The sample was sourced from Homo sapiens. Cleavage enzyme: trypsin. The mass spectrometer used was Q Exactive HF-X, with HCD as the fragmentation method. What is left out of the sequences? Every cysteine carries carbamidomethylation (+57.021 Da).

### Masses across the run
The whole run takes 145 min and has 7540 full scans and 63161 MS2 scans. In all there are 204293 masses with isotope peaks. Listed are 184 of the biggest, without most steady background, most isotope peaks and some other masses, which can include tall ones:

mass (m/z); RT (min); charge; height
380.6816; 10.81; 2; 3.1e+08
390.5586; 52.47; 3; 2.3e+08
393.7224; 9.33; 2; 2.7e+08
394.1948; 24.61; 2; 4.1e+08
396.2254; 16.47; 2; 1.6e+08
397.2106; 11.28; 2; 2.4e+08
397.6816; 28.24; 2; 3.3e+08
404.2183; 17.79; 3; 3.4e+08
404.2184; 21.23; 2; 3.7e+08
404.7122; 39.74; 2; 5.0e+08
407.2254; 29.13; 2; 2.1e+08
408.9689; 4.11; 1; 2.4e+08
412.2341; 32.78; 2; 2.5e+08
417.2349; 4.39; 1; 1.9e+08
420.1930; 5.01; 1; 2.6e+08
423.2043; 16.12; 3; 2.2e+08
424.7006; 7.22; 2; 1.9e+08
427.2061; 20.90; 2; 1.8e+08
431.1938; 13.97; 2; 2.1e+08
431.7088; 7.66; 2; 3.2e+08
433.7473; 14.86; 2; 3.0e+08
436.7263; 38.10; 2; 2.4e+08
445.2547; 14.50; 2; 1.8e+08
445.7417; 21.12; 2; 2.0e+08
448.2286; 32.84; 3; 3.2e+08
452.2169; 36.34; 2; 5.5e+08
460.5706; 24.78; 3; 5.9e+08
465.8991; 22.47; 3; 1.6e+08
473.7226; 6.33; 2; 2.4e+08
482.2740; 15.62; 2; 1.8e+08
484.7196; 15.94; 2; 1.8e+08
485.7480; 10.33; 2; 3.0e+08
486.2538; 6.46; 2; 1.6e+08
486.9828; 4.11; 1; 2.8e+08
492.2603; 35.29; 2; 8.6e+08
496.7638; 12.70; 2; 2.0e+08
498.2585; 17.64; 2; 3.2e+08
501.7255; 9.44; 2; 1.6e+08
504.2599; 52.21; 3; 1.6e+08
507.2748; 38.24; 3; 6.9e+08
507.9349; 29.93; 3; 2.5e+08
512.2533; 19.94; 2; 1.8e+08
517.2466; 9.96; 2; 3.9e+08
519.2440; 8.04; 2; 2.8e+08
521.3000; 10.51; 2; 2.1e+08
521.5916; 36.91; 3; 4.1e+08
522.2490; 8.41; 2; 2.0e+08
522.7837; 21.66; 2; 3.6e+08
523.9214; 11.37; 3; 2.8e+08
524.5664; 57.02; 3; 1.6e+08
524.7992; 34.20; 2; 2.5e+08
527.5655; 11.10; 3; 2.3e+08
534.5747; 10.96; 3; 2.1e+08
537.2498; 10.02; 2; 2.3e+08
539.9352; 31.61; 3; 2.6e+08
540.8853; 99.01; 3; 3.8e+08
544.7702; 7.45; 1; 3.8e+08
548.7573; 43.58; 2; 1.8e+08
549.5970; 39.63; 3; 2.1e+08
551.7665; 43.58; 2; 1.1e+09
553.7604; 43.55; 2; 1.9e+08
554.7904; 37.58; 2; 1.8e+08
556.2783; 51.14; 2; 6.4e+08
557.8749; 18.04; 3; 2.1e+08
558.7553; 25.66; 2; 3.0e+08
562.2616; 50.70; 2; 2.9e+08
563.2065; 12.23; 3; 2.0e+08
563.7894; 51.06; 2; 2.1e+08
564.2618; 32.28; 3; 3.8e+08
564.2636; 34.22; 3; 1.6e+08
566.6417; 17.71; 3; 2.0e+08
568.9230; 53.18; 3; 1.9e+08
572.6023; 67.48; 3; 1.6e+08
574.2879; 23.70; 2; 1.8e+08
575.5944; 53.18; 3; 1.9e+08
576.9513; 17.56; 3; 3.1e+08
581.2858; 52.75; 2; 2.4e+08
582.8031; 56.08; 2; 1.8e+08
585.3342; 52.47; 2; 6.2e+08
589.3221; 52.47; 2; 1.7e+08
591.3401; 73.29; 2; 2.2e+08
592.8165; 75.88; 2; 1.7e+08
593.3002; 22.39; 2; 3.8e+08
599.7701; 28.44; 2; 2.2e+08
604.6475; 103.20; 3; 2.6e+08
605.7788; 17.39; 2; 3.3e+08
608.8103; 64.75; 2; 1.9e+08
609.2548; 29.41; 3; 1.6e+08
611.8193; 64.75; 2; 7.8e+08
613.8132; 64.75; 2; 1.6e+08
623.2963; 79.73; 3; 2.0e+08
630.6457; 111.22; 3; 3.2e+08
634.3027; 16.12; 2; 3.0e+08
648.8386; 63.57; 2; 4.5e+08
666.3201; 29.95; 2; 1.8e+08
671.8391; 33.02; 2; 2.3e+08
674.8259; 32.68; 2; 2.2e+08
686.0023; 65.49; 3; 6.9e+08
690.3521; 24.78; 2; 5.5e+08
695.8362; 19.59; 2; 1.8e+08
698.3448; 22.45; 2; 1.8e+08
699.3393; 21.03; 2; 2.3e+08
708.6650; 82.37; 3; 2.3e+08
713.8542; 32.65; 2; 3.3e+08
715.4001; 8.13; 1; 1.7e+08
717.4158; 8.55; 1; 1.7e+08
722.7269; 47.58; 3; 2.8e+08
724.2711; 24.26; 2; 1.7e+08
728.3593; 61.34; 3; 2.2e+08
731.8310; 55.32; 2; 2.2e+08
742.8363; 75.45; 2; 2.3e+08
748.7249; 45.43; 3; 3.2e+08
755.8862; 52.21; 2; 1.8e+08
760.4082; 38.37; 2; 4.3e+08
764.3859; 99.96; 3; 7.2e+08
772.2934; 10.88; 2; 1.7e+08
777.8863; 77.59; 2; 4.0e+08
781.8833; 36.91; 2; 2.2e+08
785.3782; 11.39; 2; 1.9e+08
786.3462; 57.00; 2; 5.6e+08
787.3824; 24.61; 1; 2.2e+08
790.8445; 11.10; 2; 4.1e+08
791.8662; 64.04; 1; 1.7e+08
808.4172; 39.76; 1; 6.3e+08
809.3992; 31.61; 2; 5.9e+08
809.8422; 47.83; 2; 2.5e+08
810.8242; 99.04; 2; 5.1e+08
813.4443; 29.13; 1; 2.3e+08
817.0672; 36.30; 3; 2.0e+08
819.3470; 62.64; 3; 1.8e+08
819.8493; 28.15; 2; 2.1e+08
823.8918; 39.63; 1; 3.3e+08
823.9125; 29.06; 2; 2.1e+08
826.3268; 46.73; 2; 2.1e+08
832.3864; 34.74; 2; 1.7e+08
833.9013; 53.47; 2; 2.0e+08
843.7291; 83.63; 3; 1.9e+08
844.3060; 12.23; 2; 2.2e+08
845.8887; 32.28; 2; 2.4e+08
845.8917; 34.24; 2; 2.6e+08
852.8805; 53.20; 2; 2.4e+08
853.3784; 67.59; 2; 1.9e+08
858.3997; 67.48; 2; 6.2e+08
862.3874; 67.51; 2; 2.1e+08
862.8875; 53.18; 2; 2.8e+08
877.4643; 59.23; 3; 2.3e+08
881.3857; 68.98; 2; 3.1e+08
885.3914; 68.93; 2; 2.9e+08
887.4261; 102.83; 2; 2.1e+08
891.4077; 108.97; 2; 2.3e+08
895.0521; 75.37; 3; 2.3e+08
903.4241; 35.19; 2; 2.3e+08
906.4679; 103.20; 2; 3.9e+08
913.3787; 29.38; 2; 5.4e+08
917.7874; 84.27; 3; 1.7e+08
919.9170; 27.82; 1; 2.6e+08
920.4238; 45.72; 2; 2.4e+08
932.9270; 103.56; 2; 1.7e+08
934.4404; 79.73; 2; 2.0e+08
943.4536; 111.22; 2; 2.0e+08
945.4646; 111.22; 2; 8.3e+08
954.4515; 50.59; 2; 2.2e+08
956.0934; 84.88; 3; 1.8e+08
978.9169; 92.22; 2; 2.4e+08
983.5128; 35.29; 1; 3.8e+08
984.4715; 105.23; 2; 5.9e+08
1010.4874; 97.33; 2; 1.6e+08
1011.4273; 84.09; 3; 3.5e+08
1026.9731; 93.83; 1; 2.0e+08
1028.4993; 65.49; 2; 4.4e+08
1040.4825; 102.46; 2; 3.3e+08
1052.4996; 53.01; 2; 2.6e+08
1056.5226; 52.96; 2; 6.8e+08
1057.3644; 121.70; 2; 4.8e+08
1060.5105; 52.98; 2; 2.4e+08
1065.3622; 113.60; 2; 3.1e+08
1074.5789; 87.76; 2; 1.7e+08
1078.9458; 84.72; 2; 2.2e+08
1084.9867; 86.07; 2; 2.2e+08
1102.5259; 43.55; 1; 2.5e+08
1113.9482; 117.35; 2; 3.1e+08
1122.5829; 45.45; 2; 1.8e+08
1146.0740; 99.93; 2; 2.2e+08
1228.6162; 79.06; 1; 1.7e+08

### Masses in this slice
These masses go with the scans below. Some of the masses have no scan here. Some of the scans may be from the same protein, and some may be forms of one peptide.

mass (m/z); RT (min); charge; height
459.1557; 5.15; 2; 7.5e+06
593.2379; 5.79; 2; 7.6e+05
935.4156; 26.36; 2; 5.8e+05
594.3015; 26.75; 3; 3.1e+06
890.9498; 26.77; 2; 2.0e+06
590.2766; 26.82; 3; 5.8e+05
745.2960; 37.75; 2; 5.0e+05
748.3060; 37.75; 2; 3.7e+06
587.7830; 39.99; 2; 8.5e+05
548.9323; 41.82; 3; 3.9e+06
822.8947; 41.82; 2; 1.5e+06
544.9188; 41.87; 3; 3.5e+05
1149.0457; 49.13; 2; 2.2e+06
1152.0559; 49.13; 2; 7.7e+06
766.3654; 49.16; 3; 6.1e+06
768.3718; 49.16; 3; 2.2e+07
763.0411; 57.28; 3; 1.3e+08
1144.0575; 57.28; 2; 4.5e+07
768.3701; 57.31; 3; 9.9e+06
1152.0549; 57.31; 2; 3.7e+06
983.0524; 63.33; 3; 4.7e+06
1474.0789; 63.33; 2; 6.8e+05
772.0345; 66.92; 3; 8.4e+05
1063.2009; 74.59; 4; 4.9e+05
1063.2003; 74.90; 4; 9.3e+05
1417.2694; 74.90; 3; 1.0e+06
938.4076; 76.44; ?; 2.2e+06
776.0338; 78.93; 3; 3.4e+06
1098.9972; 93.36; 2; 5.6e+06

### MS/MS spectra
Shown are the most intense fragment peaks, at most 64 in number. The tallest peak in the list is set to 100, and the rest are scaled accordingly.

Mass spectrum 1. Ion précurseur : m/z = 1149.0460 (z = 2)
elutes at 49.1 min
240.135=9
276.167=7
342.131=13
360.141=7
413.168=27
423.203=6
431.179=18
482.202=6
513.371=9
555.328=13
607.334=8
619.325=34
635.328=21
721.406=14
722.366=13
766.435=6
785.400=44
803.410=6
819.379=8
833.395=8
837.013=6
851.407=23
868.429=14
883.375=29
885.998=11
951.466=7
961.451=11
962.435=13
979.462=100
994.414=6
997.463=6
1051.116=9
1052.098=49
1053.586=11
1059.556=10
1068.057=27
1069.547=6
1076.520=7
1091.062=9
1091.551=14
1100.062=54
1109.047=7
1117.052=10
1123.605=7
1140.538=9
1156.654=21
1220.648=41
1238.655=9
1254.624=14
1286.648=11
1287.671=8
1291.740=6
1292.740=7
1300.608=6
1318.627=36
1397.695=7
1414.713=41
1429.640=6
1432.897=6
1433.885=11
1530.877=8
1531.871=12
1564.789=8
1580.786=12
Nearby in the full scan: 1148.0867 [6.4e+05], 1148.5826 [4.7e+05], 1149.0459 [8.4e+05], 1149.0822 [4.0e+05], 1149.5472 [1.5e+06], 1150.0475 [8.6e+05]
Assigned peaks: 979.462 b8, 1100.062 prec-H3PO4++, 785.400 y7-H3PO4, 1414.713 b12, 1220.648 y11-H3PO4, 1318.627 y11, 619.325 y5, 883.375 y7, 851.407 b7, 635.328 b5, 1254.624 y11-CH4SO, 962.435 b8-NH3, 555.328 y5-CH4SO, 722.366 b6, 1580.786 b14-H3PO4, 1286.648 b11, 961.451 b8-H2O, 1117.052 prec-CH4SO++, 1140.538 prec-NH3++, 1564.789 y14-H3PO4, 607.334 a5, 819.379 y7-CH4SO, 833.395 b7-H2O, 276.167 y2, 1076.520 b9, 1123.605 y10-H3PO4, 951.466 a8, 1397.695 b12-NH3, 1300.608 y11-H2O, 423.203 y3, 482.202 int(QHSE), 994.414 y8-NH3
Top hit: LQQQHSEQPPLQPS[+79.9663]PVM[+15.9949]TR
How sure: near certain
Competing matches: none
Protein: Torsin-1A-interacting protein 1 (TOR1AIP1, Q5JTV8)

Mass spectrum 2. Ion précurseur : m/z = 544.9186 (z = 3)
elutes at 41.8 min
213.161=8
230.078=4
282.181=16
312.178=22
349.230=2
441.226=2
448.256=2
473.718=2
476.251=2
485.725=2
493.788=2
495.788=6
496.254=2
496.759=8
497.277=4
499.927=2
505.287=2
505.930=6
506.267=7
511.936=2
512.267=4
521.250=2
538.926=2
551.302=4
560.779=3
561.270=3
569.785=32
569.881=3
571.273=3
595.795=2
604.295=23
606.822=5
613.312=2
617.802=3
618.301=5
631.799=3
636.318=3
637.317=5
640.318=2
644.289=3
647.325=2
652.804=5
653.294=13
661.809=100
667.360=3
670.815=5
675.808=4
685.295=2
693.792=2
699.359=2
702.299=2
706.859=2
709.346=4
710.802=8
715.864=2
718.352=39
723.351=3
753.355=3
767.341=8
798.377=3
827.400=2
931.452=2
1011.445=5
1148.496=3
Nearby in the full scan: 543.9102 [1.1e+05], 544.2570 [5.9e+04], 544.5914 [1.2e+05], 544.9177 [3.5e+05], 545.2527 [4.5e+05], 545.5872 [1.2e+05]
Assigned peaks: 661.809 y11-H3PO4++, 718.352 y12-H3PO4++, 569.785 y9++, 604.295 y10-H3PO4++, 312.178 y2, 653.294 y10++, 213.161 b2, 767.341 y12++, 710.802 y11++, 512.267 prec-H3PO4+++, 561.270 y9-NH3++, 798.377 y6, 644.289 y10-H2O++, 560.779 y9-H2O++, 685.295 y5, 521.250 y8++, 441.226 y3
Top hit: VLDS[+79.9663]PSRLDEEHR
How sure: near certain
Competing matches: none
Protein: Dystrobrevin beta (DTNB, O60941)

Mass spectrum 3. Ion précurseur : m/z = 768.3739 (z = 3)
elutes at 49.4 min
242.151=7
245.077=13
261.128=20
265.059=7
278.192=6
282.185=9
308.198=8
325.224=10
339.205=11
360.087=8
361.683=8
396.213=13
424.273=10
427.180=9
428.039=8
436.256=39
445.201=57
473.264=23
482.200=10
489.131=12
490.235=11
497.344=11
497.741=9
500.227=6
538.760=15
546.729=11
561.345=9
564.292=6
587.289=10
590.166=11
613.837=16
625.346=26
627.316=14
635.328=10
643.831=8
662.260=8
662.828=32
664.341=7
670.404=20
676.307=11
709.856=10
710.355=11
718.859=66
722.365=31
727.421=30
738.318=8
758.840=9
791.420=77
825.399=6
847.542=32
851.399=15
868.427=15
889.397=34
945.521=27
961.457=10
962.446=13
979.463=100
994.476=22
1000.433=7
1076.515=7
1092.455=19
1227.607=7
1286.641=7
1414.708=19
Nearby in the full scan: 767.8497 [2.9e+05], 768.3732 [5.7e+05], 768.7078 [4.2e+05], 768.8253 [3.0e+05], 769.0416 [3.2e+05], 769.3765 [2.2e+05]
Relative to scan 1, this peptide measures about 6.02 Da heavier. Recurring here: scan 1's b5, b6, b7, b8, b9, b11 and b12. Moved by the same mass: that scan's y2 to 282.185, y5 to 625.346, y7 to 889.397.
Assigned peaks: 979.463 b8, 791.420 y7-H3PO4, 445.201 y7++, 436.256 int(QPPL), 889.397 y7, 662.828 y11++, 722.365 b6, 625.346 y5, 1414.708 b12, 613.837 y11-H3PO4++, 538.760 b9++, 851.399 b7, 962.446 b8-NH3, 396.213 y7-H3PO4++, 339.205 int(PLQ), 490.235 b8++, 961.457 b8-H2O, 482.200 int(QHSE), 635.328 b5, 587.289 b10++, 282.185 y2, 561.345 y5-CH4SO, 361.683 b6++, 643.831 b11++, 308.198 int(PPL), 242.151 b2, 1076.515 b9, 1000.433 y8-NH3, 1286.641 b11, 265.059 int(PS[+79.9663]), 500.227 y8-H2O++, 825.399 y7-CH4SO
Top hit: LQQQHSEQPPLQPS[+79.9663]PVM[+15.9949]TR[+6.0201]
How sure: near certain
Competing matches: none
Protein: Torsin-1A-interacting protein 1 (TOR1AIP1, Q5JTV8)

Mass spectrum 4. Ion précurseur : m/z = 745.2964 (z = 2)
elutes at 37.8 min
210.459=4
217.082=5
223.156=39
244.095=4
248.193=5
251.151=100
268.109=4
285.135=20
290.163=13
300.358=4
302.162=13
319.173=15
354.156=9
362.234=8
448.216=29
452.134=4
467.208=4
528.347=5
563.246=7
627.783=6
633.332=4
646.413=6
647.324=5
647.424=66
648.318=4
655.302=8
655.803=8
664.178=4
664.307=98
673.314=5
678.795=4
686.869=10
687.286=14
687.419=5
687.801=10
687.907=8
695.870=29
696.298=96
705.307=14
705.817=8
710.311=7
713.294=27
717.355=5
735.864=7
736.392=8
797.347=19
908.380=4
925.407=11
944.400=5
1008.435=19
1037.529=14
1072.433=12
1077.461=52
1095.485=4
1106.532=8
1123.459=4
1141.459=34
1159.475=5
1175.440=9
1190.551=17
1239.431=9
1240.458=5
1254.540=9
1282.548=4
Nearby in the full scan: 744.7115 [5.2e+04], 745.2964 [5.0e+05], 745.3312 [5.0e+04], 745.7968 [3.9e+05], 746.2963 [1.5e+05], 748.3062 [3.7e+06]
Assigned peaks: 251.151 b2, 696.298 prec-H3PO4++, 223.156 a2, 1141.459 y10-H3PO4, 448.216 y4, 713.294 prec-CH4SO++, 1008.435 y9-CH4SO, 797.347 y7, 319.173 y3, 1072.433 y9, 925.407 y8, 1175.440 y10-CH4SO, 1239.431 y10, 1254.540 y11-H3PO4, 563.246 y5, 710.311 y6, 627.783 y11-H3PO4++, 944.400 b8-H3PO4, 1240.458 b10-H2O, 217.082 int(ES), 908.380 y8-NH3, 467.208 b4-H3PO4
Top hit: HLS[+79.9663]M[+15.9949]QSFDESGR
How sure: near certain
Competing matches: none
Protein: Ninein (NIN, Q8N4C6)

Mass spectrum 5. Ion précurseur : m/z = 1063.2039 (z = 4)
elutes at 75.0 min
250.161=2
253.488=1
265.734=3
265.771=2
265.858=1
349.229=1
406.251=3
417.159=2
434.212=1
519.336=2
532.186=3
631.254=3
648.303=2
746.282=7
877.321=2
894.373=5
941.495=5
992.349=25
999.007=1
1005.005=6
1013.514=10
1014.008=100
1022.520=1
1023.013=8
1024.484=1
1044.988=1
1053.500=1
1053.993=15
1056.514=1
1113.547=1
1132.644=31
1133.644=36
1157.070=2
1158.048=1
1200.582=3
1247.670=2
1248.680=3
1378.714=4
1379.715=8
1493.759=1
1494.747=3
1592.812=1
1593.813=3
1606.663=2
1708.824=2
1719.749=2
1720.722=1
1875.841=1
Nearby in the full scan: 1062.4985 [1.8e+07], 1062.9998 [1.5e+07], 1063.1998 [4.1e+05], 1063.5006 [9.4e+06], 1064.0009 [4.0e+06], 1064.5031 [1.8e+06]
Assigned peaks: 941.495 y17++, 1200.582 y22++, 1157.070 y21++, 999.007 y18++, 1113.547 y20++, 1056.514 y19++
Top hit: EENIKDS[+79.9663]S[+79.9663]GQEDETQSSNDDPSQSVASQDAQEIIRPR
How sure: long shot
Competing matches: EENIKDS[+79.9663]SGQEDET[+79.9663]QSSNDDPSQSVASQDAQEIIRPR, long shot; EENIKDSS[+79.9663]GQEDET[+79.9663]QSSNDDPSQSVASQDAQEIIRPR, long shot
The doubt is over which residue is modified.
Protein: Mesoderm induction early response protein 1 (MIER1, Q8N108), if the peptide is right

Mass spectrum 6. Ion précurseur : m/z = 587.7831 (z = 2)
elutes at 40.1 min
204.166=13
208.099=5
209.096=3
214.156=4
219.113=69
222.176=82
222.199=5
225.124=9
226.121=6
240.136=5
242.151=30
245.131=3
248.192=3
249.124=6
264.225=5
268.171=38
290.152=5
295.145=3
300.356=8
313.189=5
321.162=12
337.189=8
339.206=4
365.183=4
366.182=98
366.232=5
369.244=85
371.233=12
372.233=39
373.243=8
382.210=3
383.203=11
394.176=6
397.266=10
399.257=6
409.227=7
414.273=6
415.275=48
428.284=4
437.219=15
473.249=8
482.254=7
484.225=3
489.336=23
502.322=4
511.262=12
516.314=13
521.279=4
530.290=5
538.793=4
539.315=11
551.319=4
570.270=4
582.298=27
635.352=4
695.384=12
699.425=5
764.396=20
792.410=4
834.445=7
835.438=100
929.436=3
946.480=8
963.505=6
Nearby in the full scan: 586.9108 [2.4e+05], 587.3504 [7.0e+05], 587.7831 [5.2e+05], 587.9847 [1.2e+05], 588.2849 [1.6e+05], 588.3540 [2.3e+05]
Assigned peaks: 835.438 y8-H3PO4, 268.171 y2, 242.151 b2, 582.298 y5, 764.396 y7-H3PO4, 695.384 y6, 511.262 y4, 383.203 y3, 225.124 b2-NH3, 482.254 y9-H3PO4++, 963.505 y9-H3PO4, 313.189 b3, 365.183 y3-H2O, 214.156 a2, 538.793 prec-H3PO4++, 382.210 b4-H3PO4
Top hit: LQAS[+79.9663]LAQDSR[+6.0201]
How sure: near certain
Competing matches: none
Protein: Phospholipid-transporting ATPase ID (ATP8B2, P98198)

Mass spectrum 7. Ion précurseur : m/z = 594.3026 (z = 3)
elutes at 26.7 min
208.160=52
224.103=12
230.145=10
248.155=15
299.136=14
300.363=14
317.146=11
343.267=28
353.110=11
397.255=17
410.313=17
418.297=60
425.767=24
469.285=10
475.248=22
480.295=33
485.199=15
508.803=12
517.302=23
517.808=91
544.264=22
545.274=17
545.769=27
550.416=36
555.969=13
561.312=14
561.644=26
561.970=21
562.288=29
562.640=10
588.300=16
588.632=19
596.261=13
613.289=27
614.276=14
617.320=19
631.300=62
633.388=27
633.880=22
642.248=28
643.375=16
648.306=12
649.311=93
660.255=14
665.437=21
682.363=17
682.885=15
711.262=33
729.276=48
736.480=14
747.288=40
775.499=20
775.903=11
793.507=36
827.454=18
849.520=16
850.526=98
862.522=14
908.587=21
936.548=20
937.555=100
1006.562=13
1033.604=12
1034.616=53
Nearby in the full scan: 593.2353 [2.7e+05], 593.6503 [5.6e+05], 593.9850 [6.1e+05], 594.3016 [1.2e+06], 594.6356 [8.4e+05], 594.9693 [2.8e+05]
Assigned peaks: 937.555 y10, 850.526 y9, 649.311 b7-H3PO4, 517.808 y11++, 418.297 y4, 1034.616 y11, 208.160 y2, 729.276 b7-H2O, 747.288 b7, 793.507 y8, 550.416 y5, 642.248 b6-H2O, 343.267 int(K[+4.0251]PL), 561.644 prec-H3PO4+++, 425.767 y9++, 475.248 b5-H3PO4, 665.437 y6, 775.499 y8-H2O, 588.632 prec-NH3+++, 397.255 y8++, 588.300 prec-H2O+++, 485.199 int(PSGGAD), 248.155 int(DK[+4.0251]), 660.255 b6, 736.480 y7, 299.136 int(PSGG), 508.803 y11-H2O++, 775.903 y17-H3PO4++, 469.285 y10++
Top hit: K[+4.0251]S[+79.9663]DSASSPSGGADK[+4.0251]PLK[+4.0251]G
How sure: toss-up
Competing matches: K[+4.0251]SDS[+79.9663]ASSPSGGADK[+4.0251]PLK[+4.0251]G, toss-up
The doubt is over which residue is modified.
Protein: Phospholipid-transporting ATPase ID (ATP8B2, P98198)

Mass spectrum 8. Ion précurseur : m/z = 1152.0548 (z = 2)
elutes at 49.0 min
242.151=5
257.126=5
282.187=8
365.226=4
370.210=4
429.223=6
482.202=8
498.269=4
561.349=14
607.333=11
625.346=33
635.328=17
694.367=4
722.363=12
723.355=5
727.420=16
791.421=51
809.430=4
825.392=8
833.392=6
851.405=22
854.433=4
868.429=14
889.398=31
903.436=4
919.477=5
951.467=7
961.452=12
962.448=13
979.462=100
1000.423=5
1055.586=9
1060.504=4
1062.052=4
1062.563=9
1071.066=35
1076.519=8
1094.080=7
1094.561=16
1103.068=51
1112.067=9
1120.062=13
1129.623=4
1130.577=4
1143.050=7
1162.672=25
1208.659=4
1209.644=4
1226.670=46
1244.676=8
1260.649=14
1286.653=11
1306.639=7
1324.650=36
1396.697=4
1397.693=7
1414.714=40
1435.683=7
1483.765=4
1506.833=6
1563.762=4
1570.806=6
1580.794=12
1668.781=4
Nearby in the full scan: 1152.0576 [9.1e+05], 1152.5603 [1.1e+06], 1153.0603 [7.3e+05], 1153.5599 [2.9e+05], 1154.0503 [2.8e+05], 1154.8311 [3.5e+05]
Same neutral mass as scan 3, at another charge and at about the same time. Shared peaks include that scan's b7, b8, b9, b11, b12, y2, y5 and y7.
Assigned peaks: 979.462 b8, 791.421 y7-H3PO4, 1103.068 prec-H3PO4++, 1226.670 y11-H3PO4, 1414.714 b12, 1324.650 y11, 625.346 y5, 889.398 y7, 851.405 b7, 635.328 b5, 561.349 y5-CH4SO, 1260.649 y11-CH4SO, 1120.062 prec-CH4SO++, 962.448 b8-H2O isotope, 961.452 b8-H2O, 722.363 b6, 1580.794 b14-H3PO4, 607.333 y5-H2O, 1286.653 b11, 1076.519 b9, 282.187 y2, 482.202 int(QHSE), 1435.683 y12-NH3, 1397.693 b12-NH3, 951.467 a8, 1143.050 prec-H2O++, 1306.639 y11-H2O, 833.392 b7-H2O, 429.223 y3, 1570.806 y14-H3PO4, 919.477 y8-H3PO4, 1000.423 y8-NH3, 257.126 int(QQ), 242.151 b2, 1668.781 y14, 1396.697 b12-H2O, 370.210 b3, 498.269 b4, 1129.623 y10-H3PO4, 854.433 y15-H3PO4++, 365.226 y3-CH4SO, 1483.765 y13-H3PO4, 694.367 y6-H3PO4
Top hit: LQQQHSEQPPLQPS[+79.9663]PVM[+15.9949]TR[+6.0201]
How sure: near certain
Competing matches: none
Protein: Torsin-1A-interacting protein 1 (TOR1AIP1, Q5JTV8)

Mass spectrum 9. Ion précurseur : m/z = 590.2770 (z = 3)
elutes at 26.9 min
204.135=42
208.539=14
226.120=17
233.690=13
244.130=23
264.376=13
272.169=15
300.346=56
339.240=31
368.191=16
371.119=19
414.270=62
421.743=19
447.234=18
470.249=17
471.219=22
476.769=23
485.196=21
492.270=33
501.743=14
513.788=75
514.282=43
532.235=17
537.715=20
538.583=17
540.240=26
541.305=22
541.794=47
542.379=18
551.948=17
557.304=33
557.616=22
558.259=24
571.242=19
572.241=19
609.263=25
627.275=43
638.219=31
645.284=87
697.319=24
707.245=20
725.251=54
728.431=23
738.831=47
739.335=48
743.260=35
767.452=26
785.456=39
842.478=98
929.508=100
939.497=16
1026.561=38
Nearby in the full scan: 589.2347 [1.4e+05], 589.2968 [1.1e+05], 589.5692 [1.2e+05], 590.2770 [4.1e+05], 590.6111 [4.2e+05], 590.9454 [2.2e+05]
Assigned peaks: 929.508 y10, 842.478 y9, 645.284 b7-H3PO4, 513.788 y11++, 414.270 y4, 725.251 b7-H2O, 204.135 y2, 785.456 y8, 1026.561 y11, 743.260 b7, 557.304 y12++, 339.240 int(KPL), 638.219 b6-H2O, 767.452 y8-H2O, 558.259 b6-H3PO4, 244.130 int(DK), 728.431 y7, 471.219 b5-H3PO4, 557.616 prec-H3PO4+++, 421.743 y9++
Top hit: KS[+79.9663]DSASSPSGGADKPLKG
How sure: toss-up
Competing matches: KSDS[+79.9663]ASSPSGGADKPLKG, toss-up
The doubt is over which residue is modified.
Protein: Phospholipid-transporting ATPase ID (ATP8B2, P98198)

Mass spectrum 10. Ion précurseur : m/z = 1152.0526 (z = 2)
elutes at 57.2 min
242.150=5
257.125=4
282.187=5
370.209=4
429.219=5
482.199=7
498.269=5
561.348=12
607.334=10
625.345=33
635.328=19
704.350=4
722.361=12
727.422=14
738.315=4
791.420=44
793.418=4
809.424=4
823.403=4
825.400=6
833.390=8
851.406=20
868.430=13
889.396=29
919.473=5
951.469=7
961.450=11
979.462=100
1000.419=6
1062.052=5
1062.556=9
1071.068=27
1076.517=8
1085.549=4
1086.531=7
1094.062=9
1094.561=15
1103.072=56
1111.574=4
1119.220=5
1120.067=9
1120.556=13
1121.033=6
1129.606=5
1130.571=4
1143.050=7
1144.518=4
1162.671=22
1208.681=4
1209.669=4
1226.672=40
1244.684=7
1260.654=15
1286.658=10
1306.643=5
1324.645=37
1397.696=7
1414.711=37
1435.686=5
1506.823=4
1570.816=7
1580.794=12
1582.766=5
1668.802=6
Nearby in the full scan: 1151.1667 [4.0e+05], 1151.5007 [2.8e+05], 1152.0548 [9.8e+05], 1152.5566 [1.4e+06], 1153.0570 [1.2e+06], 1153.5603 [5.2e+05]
The same precursor as scan 8, but 8 min later. Shared peaks include that scan's b9, b11, b12, y2, y3, y5, y7 and y11.
Assigned peaks: 979.462 b8, 1103.072 prec-H3PO4++, 791.420 y7-H3PO4, 1226.672 y11-H3PO4, 1324.645 y11, 1414.711 b12, 625.345 y5, 889.396 y7, 851.406 b7, 635.328 b5, 1260.654 y11-CH4SO, 561.348 y5-CH4SO, 1580.794 b14-H3PO4, 722.361 b6, 961.450 b8-H2O, 1286.658 b11, 607.334 y5-H2O, 1076.517 b9, 833.390 b7-H2O, 951.469 a8, 1143.050 prec-H2O++, 1570.816 y14-H3PO4, 1397.696 b12-NH3, 482.199 int(QHSE), 825.400 y7-CH4SO, 282.187 y2, 429.219 y3, 919.473 y8-H3PO4, 498.269 b4, 1129.606 y10-H3PO4, 1306.643 y11-H2O, 242.150 b2, 1435.686 y12-NH3, 370.209 b3, 257.125 int(QQ), 823.403 a7, 704.350 b6-H2O
Top hit: LQQQHSEQPPLQPS[+79.9663]PVM[+15.9949]TR[+6.0201]
How sure: near certain
Competing matches: none
Protein: Torsin-1A-interacting protein 1 (TOR1AIP1, Q5JTV8)

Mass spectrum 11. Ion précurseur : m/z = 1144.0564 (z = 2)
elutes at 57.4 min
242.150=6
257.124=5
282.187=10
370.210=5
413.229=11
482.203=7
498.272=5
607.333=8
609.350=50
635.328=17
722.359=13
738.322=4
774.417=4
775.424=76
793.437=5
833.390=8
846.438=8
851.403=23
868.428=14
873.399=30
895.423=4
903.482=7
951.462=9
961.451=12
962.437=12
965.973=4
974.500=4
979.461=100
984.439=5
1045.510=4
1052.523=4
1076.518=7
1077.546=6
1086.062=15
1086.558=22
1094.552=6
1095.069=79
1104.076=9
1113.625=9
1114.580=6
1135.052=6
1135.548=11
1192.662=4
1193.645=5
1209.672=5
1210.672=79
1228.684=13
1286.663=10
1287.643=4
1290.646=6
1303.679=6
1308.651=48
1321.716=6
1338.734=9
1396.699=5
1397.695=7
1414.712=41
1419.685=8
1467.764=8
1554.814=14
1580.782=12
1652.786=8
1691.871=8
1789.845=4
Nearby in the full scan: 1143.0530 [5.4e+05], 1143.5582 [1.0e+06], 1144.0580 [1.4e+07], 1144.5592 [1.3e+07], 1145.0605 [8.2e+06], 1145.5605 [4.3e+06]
Against scan 10, this peptide measures about 15.99 Da lighter. Recurring here: scan 10's b5, b6, b7, b8, b9, b11, b12 and y2. Shifted by that mass: scan 10's y3 to 413.229, y5 to 609.350, y7 to 873.399, y11 to 1308.651.
Assigned peaks: 979.461 b8, 1210.672 y11-H3PO4, 1095.069 prec-H3PO4++, 775.424 y7-H3PO4, 609.350 y5, 1308.651 y11, 1414.712 b12, 873.399 y7, 851.403 b7, 635.328 b5, 1554.814 y14-H3PO4, 722.359 b6, 1580.782 b14-H3PO4, 962.437 b8-NH3, 961.451 b8-H2O, 413.229 y3, 1135.548 prec-NH3++, 282.187 y2, 1286.663 b11, 1113.625 y10-H3PO4, 951.462 a8, 1338.734 y12-H3PO4, 607.333 a5, 1419.685 y12-NH3, 1652.786 y14, 1467.764 y13-H3PO4, 1691.871 y15-H3PO4, 846.438 y15-H3PO4++, 833.390 b7-H2O, 1076.518 b9, 1397.695 b12-NH3, 482.203 int(QHSE), 903.482 y8-H3PO4, 1290.646 y11-H2O, 242.150 b2, 1135.052 prec-H2O++, 984.439 y8-NH3, 257.124 int(QQ), 370.210 b3, 1396.699 b12-H2O, 498.272 b4, 974.500 y17-H3PO4++, 1789.845 y15, 895.423 y15++
Top hit: LQQQHSEQPPLQPS[+79.9663]PVMTR[+6.0201]
How sure: near certain
Competing matches: none
Protein: Torsin-1A-interacting protein 1 (TOR1AIP1, Q5JTV8)

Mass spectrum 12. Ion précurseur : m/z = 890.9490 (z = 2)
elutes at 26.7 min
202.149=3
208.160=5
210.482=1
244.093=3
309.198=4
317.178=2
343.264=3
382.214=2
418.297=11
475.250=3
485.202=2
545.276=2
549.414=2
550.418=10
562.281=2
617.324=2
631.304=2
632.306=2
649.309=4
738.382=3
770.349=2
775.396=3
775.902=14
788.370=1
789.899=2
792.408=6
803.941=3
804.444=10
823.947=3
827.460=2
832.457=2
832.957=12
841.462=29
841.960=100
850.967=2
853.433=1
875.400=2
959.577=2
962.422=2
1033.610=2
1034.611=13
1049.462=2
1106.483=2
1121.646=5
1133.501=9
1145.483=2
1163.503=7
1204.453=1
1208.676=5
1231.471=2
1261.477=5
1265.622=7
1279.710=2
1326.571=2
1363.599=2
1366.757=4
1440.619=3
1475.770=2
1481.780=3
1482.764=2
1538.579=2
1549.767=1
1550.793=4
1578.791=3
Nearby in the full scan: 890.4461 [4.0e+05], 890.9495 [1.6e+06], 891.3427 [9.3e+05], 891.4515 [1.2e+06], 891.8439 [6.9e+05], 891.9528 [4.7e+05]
Assigned peaks: 841.960 prec-H3PO4++, 775.902 y17-H3PO4++, 1034.611 y11, 418.297 y4, 550.418 y5, 804.444 b17-H3PO4++, 1133.501 b13-H3PO4, 1265.622 b14-H3PO4, 208.160 y2, 1208.676 y13, 1121.646 y12, 1550.793 y17-H3PO4, 649.309 b7-H3PO4, 1366.757 y15, 244.093 int(GAD), 343.264 int(K[+4.0251]PL), 1481.780 y16, 738.382 b16-H3PO4++, 475.250 b5-H3PO4, 202.149 b2-H3PO4, 1231.471 b13, 1475.770 b16-H3PO4, 317.178 b3-H3PO4, 485.202 int(PSGGAD), 562.281 b6-H3PO4, 1279.710 y14, 1363.599 b14, 853.433 b17++
Top hit: K[+4.0251]S[+79.9663]DSASSPSGGADK[+4.0251]PLK[+4.0251]G
How sure: near certain
Competing matches: none
Protein: Phospholipid-transporting ATPase ID (ATP8B2, P98198)

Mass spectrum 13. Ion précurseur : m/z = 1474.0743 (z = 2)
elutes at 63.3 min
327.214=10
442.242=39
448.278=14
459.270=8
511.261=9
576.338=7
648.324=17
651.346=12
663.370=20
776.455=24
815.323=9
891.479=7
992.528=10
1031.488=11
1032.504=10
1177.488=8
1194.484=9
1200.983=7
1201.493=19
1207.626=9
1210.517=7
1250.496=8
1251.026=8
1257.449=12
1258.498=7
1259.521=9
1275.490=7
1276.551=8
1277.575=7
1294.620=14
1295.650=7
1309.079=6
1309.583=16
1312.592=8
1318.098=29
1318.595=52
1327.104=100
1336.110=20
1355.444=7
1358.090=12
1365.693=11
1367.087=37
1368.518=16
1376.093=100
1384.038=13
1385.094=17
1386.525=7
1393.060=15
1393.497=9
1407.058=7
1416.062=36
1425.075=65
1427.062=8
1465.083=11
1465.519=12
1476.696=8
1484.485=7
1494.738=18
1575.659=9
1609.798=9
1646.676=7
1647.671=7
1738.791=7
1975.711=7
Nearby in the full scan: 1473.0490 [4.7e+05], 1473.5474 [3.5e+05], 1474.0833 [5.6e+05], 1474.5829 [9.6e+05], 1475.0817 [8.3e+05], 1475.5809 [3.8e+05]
Assigned peaks: 1425.075 prec-H3PO4++, 442.242 b4, 776.455 y7, 663.370 y6, 1494.738 y14, 648.324 b6-H3PO4, 448.278 y4, 1465.083 prec-H2O++, 1365.693 y13, 327.214 b3, 992.528 y9, 1207.626 y11, 511.261 b5-H3PO4, 815.323 b7-H3PO4, 891.479 y8, 1355.444 b11-H3PO4, 1484.485 b12-H3PO4, 1738.791 y16, 576.338 y5
Top hit: GLRDS[+79.9663]HS[+79.9663]S[+79.9663]EEDEASSQTDLSQTISK
How sure: near certain
Competing matches: none
Protein: Torsin-1A-interacting protein 1 (TOR1AIP1, Q5JTV8)

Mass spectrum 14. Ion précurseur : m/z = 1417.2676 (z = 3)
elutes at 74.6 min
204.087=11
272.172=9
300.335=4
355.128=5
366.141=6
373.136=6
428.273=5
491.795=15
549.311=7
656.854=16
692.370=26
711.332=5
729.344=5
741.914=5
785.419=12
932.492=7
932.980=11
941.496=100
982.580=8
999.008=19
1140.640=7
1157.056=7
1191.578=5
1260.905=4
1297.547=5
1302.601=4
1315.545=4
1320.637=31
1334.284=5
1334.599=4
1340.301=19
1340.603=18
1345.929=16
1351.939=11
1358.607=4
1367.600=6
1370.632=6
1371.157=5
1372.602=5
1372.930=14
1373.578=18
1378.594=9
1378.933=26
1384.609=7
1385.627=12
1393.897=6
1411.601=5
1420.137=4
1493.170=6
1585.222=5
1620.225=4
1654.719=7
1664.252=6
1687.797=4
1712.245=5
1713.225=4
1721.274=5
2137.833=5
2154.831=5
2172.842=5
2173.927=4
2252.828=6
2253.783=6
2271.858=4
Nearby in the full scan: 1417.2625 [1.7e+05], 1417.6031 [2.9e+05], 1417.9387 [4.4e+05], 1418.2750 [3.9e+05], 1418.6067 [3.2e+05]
Assigned peaks: 941.496 y17++, 692.370 y12++, 999.008 y18++, 656.854 y11++, 491.795 y8++, 785.419 y14++, 932.980 y17-NH3++, 272.172 y2, 982.580 y8, 932.492 y17-H2O++, 549.311 y9++, 1157.056 y21++, 1384.609 prec-H3PO4+++, 373.136 b3, 1370.632 y25-H3PO4++, 2253.783 b19, 355.128 b3-H2O, 741.914 y13++, 1712.245 y31-H3PO4++, 711.332 b6-H2O, 729.344 b6, 1191.578 y22-H3PO4++, 1411.601 prec-NH3+++, 1585.222 y29-H3PO4++, 428.273 y3
Top hit: EENIKDSS[+79.9663]GQEDETQS[+79.9663]SNDDPSQSVASQDAQEIIRPR
How sure: toss-up
Competing matches: EENIKDS[+79.9663]SGQEDETQS[+79.9663]SNDDPSQSVASQDAQEIIRPR, long shot; EENIKDSS[+79.9663]GQEDETQSS[+79.9663]NDDPSQSVASQDAQEIIRPR, long shot
The doubt is over which residue is modified.
Protein: Mesoderm induction early response protein 1 (MIER1, Q8N108), if the peptide is right

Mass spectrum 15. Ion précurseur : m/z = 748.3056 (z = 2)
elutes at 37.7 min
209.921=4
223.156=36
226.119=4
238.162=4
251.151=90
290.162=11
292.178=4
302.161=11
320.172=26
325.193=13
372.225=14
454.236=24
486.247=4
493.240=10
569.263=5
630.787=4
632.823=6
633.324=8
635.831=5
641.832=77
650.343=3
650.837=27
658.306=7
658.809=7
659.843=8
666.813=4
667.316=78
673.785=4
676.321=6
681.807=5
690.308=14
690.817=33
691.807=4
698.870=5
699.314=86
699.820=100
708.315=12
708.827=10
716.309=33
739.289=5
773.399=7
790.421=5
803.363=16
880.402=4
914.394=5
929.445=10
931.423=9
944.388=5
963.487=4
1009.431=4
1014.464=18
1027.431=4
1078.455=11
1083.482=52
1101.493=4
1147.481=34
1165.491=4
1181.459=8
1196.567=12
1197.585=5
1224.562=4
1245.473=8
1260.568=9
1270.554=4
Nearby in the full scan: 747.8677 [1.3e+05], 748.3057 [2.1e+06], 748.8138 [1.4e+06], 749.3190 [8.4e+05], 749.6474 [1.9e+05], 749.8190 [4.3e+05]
Relative to scan 4, this peptide measures about 6.02 Da heavier. The peaks in common include that scan's b2. Shifted by that mass: scan 4's y3 to 325.193, y4 to 454.236, y5 to 569.263, y7 to 803.363, y8 to 931.423.
Assigned peaks: 699.820 prec-H3PO4++ isotope, 251.151 b2, 699.314 prec-H3PO4++, 223.156 a2, 1147.481 y10-H3PO4, 716.309 prec-CH4SO++, 320.172 b3-H3PO4, 454.236 y4, 1014.464 y9-CH4SO, 803.363 y7, 325.193 y3, 1078.455 y9, 1260.568 y11-H3PO4, 931.423 y8, 1181.459 y10-CH4SO, 569.263 y5, 944.388 b8-H3PO4, 914.394 y8-NH3, 238.162 y2, 630.787 y11-H3PO4++
Top hit: HLS[+79.9663]M[+15.9949]QSFDESGR[+6.0201]
How sure: near certain
Competing matches: none
Protein: Ninein (NIN, Q8N4C6)

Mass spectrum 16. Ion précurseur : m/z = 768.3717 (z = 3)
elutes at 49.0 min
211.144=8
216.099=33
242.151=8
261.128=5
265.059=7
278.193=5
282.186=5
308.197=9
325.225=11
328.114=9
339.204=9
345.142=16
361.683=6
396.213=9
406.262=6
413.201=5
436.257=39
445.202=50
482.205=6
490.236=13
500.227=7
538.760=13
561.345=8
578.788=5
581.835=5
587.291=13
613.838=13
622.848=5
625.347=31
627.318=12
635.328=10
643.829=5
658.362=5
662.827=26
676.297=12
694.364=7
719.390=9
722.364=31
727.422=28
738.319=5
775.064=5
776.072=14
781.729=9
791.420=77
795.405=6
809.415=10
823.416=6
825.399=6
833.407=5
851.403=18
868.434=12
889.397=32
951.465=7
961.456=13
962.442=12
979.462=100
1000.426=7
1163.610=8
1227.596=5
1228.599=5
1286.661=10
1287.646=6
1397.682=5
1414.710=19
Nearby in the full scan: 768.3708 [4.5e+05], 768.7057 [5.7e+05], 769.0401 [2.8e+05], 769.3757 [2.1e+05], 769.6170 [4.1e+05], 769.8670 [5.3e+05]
Same neutral mass as scan 8, at another charge and at about the same time. The peaks in common include that scan's b6, b7, b8, b11, b12, y2, y5 and y7.
Assigned peaks: 979.462 b8, 791.420 y7-H3PO4, 445.202 y7++, 436.257 int(QPPL), 889.397 y7, 625.347 y5, 722.364 b6, 662.827 y11++, 1414.710 b12, 851.403 b7, 345.142 int(SEQ), 587.291 b10++, 961.456 b8-H2O, 538.760 b9++, 613.838 y11-H3PO4++, 490.236 b8++, 962.442 b8-NH3, 635.328 b5, 1286.661 b11, 339.204 int(PLQ), 308.197 int(PPL), 396.213 y7-H3PO4++, 211.144 int(PL), 561.345 y5-CH4SO, 242.151 b2, 265.059 int(PS[+79.9663]), 1000.426 y8-NH3, 694.364 y6-H3PO4, 951.465 a8, 500.227 y8-H2O++, 825.399 y7-CH4SO, 361.683 b6++, 643.829 b11++, 282.186 y2, 1228.599 y10 isotope, 1227.596 y10, 413.201 y7-CH4SO++, 1397.682 b12-NH3
Top hit: LQQQHSEQPPLQPS[+79.9663]PVM[+15.9949]TR[+6.0201]
How sure: near certain
Competing matches: none
Protein: Torsin-1A-interacting protein 1 (TOR1AIP1, Q5JTV8)

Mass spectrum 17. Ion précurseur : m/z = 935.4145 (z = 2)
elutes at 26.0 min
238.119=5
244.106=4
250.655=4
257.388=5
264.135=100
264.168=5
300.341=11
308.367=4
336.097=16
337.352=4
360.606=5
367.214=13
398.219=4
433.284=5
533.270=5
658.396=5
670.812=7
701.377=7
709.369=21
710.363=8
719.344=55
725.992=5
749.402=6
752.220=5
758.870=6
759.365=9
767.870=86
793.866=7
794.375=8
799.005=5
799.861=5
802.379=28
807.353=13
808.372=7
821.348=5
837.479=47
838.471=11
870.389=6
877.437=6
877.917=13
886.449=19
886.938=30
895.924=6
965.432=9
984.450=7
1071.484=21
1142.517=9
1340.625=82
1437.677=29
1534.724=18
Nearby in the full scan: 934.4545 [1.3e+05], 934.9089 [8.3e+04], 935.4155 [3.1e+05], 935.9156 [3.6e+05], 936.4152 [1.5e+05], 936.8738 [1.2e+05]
Assigned peaks: 767.870 y15++, 1340.625 y13, 719.344 y14++, 1437.677 y14, 802.379 y16-H3PO4++, 1071.484 y10, 1534.724 y15, 336.097 b3, 367.214 y3, 1142.517 y11, 759.365 y15-NH3++, 984.450 y9, 670.812 y13++, 758.870 y15-H2O++, 238.119 b3-H3PO4
Top hit: APS[+79.9663]PPPTASNSSNSQSEK[+4.0251]
How sure: very likely
Competing matches: none
Protein: Mesoderm induction early response protein 1 (MIER1, Q8N108)

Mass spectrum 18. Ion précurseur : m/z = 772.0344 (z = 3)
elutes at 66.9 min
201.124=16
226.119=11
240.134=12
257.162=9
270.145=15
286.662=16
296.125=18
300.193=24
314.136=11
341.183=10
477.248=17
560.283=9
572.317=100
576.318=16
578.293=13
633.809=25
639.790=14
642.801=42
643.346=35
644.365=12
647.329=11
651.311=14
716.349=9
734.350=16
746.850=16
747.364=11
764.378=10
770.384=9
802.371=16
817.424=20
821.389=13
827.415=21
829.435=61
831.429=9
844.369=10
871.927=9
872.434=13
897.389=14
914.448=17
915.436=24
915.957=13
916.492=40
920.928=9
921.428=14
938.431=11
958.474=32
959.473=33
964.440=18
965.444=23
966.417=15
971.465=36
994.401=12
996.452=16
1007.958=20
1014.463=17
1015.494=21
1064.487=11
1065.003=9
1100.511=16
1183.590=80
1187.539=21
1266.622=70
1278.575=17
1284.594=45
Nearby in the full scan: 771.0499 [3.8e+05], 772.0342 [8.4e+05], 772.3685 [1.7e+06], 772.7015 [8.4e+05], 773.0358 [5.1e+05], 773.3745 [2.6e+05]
Assigned peaks: 572.317 y5, 1183.590 y10, 1266.622 y11-H3PO4, 829.435 y7, 959.473 y8 isotope, 958.474 y8, 300.193 b3, 1007.958 y17++, 964.440 y16++, 477.248 int(GYQK), 802.371 y13-NH3++, 286.662 y5++, 201.124 int(LS), 746.850 y12++, 921.428 y15++ isotope, 226.119 int(PQ), 920.928 y15++, 257.162 int(QK)
Top hit: SVLSSGYQKT[+79.9663]PQEWAPQTAR
How sure: near certain
Competing matches: none
Protein: Torsin-1A-interacting protein 1 (TOR1AIP1, Q5JTV8)

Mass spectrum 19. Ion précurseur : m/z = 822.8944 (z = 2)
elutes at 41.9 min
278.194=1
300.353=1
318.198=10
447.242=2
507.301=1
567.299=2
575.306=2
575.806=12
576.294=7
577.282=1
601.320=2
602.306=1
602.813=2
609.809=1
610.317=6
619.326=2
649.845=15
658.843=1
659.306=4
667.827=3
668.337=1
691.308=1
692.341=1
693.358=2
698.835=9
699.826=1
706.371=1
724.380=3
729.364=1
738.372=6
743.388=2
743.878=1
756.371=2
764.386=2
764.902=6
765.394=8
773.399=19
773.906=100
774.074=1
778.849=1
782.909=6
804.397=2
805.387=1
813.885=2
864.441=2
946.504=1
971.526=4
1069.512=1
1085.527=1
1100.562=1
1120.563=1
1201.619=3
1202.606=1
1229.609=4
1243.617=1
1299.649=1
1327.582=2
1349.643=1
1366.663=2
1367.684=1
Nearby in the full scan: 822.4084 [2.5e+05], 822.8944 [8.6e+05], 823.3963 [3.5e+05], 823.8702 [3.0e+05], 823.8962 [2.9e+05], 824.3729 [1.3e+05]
Assigned peaks: 773.906 prec-H3PO4++, 575.806 y9++, 318.198 y2, 610.317 y10-H3PO4++, 659.306 y10++, 1229.609 b11-H3PO4, 971.526 b9-H3PO4, 667.827 y11-H3PO4++, 724.380 y12-H3PO4++, 1366.663 b12-H3PO4, 804.397 y6, 813.885 prec-H2O++, 447.242 y3, 1327.582 b11, 1069.512 b9, 691.308 y5, 1100.562 b10-H3PO4
Top hit: VLDS[+79.9663]PSR[+6.0201]LDEEHR[+6.0201]
How sure: near certain
Competing matches: none
Protein: Dystrobrevin beta (DTNB, O60941)

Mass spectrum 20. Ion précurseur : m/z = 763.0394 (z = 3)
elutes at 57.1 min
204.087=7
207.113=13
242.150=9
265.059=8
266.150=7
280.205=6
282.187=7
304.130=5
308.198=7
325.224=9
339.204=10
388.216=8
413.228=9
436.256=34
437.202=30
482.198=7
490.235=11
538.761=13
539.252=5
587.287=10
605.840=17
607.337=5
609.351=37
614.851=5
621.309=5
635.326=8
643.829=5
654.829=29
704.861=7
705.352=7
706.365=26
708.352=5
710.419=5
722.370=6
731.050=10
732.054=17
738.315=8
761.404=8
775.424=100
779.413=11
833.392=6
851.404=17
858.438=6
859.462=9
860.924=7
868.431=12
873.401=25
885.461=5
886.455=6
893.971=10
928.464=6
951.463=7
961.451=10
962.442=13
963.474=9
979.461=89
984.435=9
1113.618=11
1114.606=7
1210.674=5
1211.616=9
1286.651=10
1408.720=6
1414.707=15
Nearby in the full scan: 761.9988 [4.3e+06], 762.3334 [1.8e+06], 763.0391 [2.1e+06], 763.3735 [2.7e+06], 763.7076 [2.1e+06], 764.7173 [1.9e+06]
The same neutral mass as scan 11, in a different charge state and at about the same time. Recurring here: that scan's b7, b8, b11, b12, y2, y3, y5 and y7.
Assigned peaks: 775.424 y7-H3PO4, 979.461 b8, 609.351 y5, 436.256 int(QPPL), 437.202 y7++, 654.829 y11++, 873.401 y7, 605.840 y11-H3PO4++, 851.404 b7, 1414.707 b12, 538.761 b9++, 962.442 b8-NH3, 490.235 b8++, 1113.618 y10-H3PO4, 587.287 b10++, 961.451 b8-H2O, 1286.651 b11, 339.204 int(PLQ), 413.228 y3, 984.435 y8-NH3, 242.150 b2, 388.216 y7-H3PO4++, 635.326 b5, 265.059 int(PS[+79.9663]), 282.187 y2, 308.198 int(PPL), 951.463 a8, 482.198 int(QHSE), 833.392 b7-H2O, 643.829 b11++, 1210.674 y11-H3PO4
Top hit: LQQQHSEQPPLQPS[+79.9663]PVMTR[+6.0201]
How sure: near certain
Competing matches: none
Protein: Torsin-1A-interacting protein 1 (TOR1AIP1, Q5JTV8)

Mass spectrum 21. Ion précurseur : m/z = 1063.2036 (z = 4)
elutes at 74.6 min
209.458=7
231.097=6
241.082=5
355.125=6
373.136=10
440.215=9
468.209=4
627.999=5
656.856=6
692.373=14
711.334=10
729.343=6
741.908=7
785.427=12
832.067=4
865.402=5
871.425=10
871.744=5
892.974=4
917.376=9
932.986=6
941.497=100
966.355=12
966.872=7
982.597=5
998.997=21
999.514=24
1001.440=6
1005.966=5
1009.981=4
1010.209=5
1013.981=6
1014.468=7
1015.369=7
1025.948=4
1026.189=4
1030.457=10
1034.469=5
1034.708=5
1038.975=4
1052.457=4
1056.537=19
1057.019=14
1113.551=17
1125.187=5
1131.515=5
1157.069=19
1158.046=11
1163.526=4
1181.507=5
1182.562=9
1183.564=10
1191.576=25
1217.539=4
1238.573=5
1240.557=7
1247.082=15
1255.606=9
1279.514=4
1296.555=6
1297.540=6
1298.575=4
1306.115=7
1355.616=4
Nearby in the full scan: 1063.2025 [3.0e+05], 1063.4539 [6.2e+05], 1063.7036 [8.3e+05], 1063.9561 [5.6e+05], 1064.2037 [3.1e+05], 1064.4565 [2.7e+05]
Assigned peaks: 941.497 y17++, 1191.576 y22-H3PO4++, 998.997 y18++, 1157.069 y21++, 1056.537 y19++, 1113.551 y20++, 692.373 y12++, 966.355 b8-NH3, 785.427 y14++, 373.136 b3, 711.334 b6-H2O, 1255.606 y23-H3PO4++, 1240.557 y22++, 1306.115 y24-H3PO4++, 741.908 y13++, 355.125 b3-H2O, 729.343 b6, 932.986 y17-NH3++, 656.856 y11++, 231.097 a2, 627.999 y17+++, 982.597 y8, 241.082 b2-H2O, 468.209 b4-H2O, 892.974 y16++, 1279.514 b11-H2O
Top hit: EENIKDS[+79.9663]SGQEDETQS[+79.9663]SNDDPSQSVASQDAQEIIRPR
How sure: long shot
Competing matches: EENIKDSS[+79.9663]GQEDETQS[+79.9663]SNDDPSQSVASQDAQEIIRPR, long shot; EENIKDSSGQEDET[+79.9663]QS[+79.9663]SNDDPSQSVASQDAQEIIRPR, long shot; EENIKDS[+79.9663]SGQEDETQSS[+79.9663]NDDPSQSVASQDAQEIIRPR, long shot
The doubt is over which residue is modified.
Protein: Mesoderm induction early response protein 1 (MIER1, Q8N108), if the peptide is right

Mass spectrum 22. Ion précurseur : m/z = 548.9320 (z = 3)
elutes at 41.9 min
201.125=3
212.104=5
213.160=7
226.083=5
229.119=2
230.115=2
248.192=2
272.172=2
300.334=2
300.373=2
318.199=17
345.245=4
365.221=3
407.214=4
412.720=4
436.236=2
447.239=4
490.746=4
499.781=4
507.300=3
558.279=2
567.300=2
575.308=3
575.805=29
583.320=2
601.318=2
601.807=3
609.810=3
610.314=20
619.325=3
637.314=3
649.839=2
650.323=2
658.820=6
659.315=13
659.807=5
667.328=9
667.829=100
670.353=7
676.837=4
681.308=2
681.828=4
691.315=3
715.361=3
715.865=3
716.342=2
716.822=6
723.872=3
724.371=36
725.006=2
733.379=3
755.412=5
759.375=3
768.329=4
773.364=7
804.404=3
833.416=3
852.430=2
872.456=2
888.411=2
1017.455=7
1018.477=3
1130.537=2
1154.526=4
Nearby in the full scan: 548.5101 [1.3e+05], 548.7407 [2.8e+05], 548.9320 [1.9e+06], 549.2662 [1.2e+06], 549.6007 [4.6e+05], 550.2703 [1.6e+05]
The same neutral mass as scan 19, at another charge and at about the same time. Shared peaks include scan 19's y2, y3, y5, y6, y9++ and y10++.
Assigned peaks: 667.829 y11-H3PO4++, 724.371 y12-H3PO4++, 575.805 y9++, 610.314 y10-H3PO4++, 318.199 y2, 659.315 y10++, 213.160 b2, 773.364 y12++, 716.822 y11++, 447.239 y3, 804.404 y6, 201.125 int(LD-CO), 691.315 y5, 558.279 y4-H2O, 567.300 y9-NH3++, 229.119 int(LD)
Top hit: VLDS[+79.9663]PSR[+6.0201]LDEEHR[+6.0201]
How sure: near certain
Competing matches: none
Protein: Dystrobrevin beta (DTNB, O60941)

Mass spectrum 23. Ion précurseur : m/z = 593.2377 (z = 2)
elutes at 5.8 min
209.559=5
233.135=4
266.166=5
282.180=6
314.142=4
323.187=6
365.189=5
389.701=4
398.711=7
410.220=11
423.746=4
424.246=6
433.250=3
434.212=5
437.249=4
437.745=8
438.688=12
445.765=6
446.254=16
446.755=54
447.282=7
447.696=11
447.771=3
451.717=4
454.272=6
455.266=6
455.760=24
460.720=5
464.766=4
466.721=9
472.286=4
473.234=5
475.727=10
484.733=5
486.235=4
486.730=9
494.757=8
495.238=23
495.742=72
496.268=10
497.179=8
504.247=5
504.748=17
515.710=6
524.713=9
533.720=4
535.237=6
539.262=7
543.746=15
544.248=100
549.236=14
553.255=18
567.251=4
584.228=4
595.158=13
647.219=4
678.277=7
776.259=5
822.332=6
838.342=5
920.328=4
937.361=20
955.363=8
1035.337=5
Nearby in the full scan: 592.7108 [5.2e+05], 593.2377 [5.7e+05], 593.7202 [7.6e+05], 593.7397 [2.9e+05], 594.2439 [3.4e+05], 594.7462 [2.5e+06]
Assigned peaks: 544.248 prec-H3PO4++, 937.361 b9-H3PO4, 549.236 b5-H3PO4, 410.220 y4, 539.262 y5, 678.277 b6-H3PO4, 323.187 y3, 822.332 b8-H3PO4, 266.166 y2, 776.259 b6, 838.342 y8-H3PO4, 1035.337 b9, 434.212 b4-H3PO4, 365.189 b3, 233.135 b2-NH3, 584.228 prec-H2O++, 647.219 b5
Top hit: SR[+6.0201]DS[+79.9663]DESGDK[+4.0251]
How sure: near certain
Competing matches: none
Protein: Torsin-1A-interacting protein 1 (TOR1AIP1, Q5JTV8)

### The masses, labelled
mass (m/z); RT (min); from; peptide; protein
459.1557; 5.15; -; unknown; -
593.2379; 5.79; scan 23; SR[+6.0201]DS[+79.9663]DESGDK[+4.0251]; TOR1AIP1
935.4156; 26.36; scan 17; APS[+79.9663]PPPTASNSSNSQSEK[+4.0251]; MIER1
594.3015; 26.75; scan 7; K[+4.0251]S[+79.9663]DSASSPSGGADK[+4.0251]PLK[+4.0251]G (site uncertain); ATP8B2
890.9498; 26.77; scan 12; K[+4.0251]S[+79.9663]DSASSPSGGADK[+4.0251]PLK[+4.0251]G; ATP8B2
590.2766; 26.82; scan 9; KS[+79.9663]DSASSPSGGADKPLKG (site uncertain); ATP8B2
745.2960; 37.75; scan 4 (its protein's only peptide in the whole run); HLS[+79.9663]M[+15.9949]QSFDESGR; NIN (rests on one peptide)
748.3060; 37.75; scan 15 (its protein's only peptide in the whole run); HLS[+79.9663]M[+15.9949]QSFDESGR[+6.0201]; NIN (rests on one peptide)
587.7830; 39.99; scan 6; LQAS[+79.9663]LAQDSR[+6.0201]; ATP8B2
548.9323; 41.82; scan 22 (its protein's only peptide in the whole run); VLDS[+79.9663]PSR[+6.0201]LDEEHR[+6.0201]; DTNB (rests on one peptide)
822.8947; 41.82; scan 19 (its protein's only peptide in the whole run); VLDS[+79.9663]PSR[+6.0201]LDEEHR[+6.0201]; DTNB (rests on one peptide)
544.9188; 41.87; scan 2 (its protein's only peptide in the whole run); VLDS[+79.9663]PSRLDEEHR; DTNB (rests on one peptide)
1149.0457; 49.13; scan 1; LQQQHSEQPPLQPS[+79.9663]PVM[+15.9949]TR; TOR1AIP1
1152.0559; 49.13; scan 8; LQQQHSEQPPLQPS[+79.9663]PVM[+15.9949]TR[+6.0201]; TOR1AIP1
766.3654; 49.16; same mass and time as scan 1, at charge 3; LQQQHSEQPPLQPS[+79.9663]PVM[+15.9949]TR; TOR1AIP1
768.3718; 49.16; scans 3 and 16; LQQQHSEQPPLQPS[+79.9663]PVM[+15.9949]TR[+6.0201]; TOR1AIP1
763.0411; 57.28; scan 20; LQQQHSEQPPLQPS[+79.9663]PVMTR[+6.0201]; TOR1AIP1
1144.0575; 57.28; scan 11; LQQQHSEQPPLQPS[+79.9663]PVMTR[+6.0201]; TOR1AIP1
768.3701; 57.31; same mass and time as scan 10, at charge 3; LQQQHSEQPPLQPS[+79.9663]PVM[+15.9949]TR[+6.0201]; TOR1AIP1
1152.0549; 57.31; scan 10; LQQQHSEQPPLQPS[+79.9663]PVM[+15.9949]TR[+6.0201]; TOR1AIP1
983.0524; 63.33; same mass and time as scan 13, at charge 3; GLRDS[+79.9663]HS[+79.9663]S[+79.9663]EEDEASSQTDLSQTISK; TOR1AIP1
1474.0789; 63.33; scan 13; GLRDS[+79.9663]HS[+79.9663]S[+79.9663]EEDEASSQTDLSQTISK; TOR1AIP1
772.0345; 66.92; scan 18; SVLSSGYQKT[+79.9663]PQEWAPQTAR; TOR1AIP1
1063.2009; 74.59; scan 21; EENIKDS[+79.9663]SGQEDETQS[+79.9663]SNDDPSQSVASQDAQEIIRPR (only a guess); MIER1, if the peptide is right
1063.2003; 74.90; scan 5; EENIKDS[+79.9663]S[+79.9663]GQEDETQSSNDDPSQSVASQDAQEIIRPR (only a guess); MIER1, if the peptide is right
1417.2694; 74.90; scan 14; EENIKDSS[+79.9663]GQEDETQS[+79.9663]SNDDPSQSVASQDAQEIIRPR (only a guess); MIER1, if the peptide is right
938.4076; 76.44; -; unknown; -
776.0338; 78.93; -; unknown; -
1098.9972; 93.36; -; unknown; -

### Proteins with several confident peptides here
- Scans 1, 3, 8, 10, 11, 13, 16, 18, 20 and 23: 4 peptides of Torsin-1A-interacting protein 1 (TOR1AIP1, Q5JTV8). These scans cover residues 130-148, 150-174, 239-248 and 277-296 of its 583 residues.
- Scans 6, 7, 9 and 12: 2 peptides of Phospholipid-transporting ATPase ID (ATP8B2, P98198). These scans cover residues 635-644 and 1192-1209 of its 1209 residues.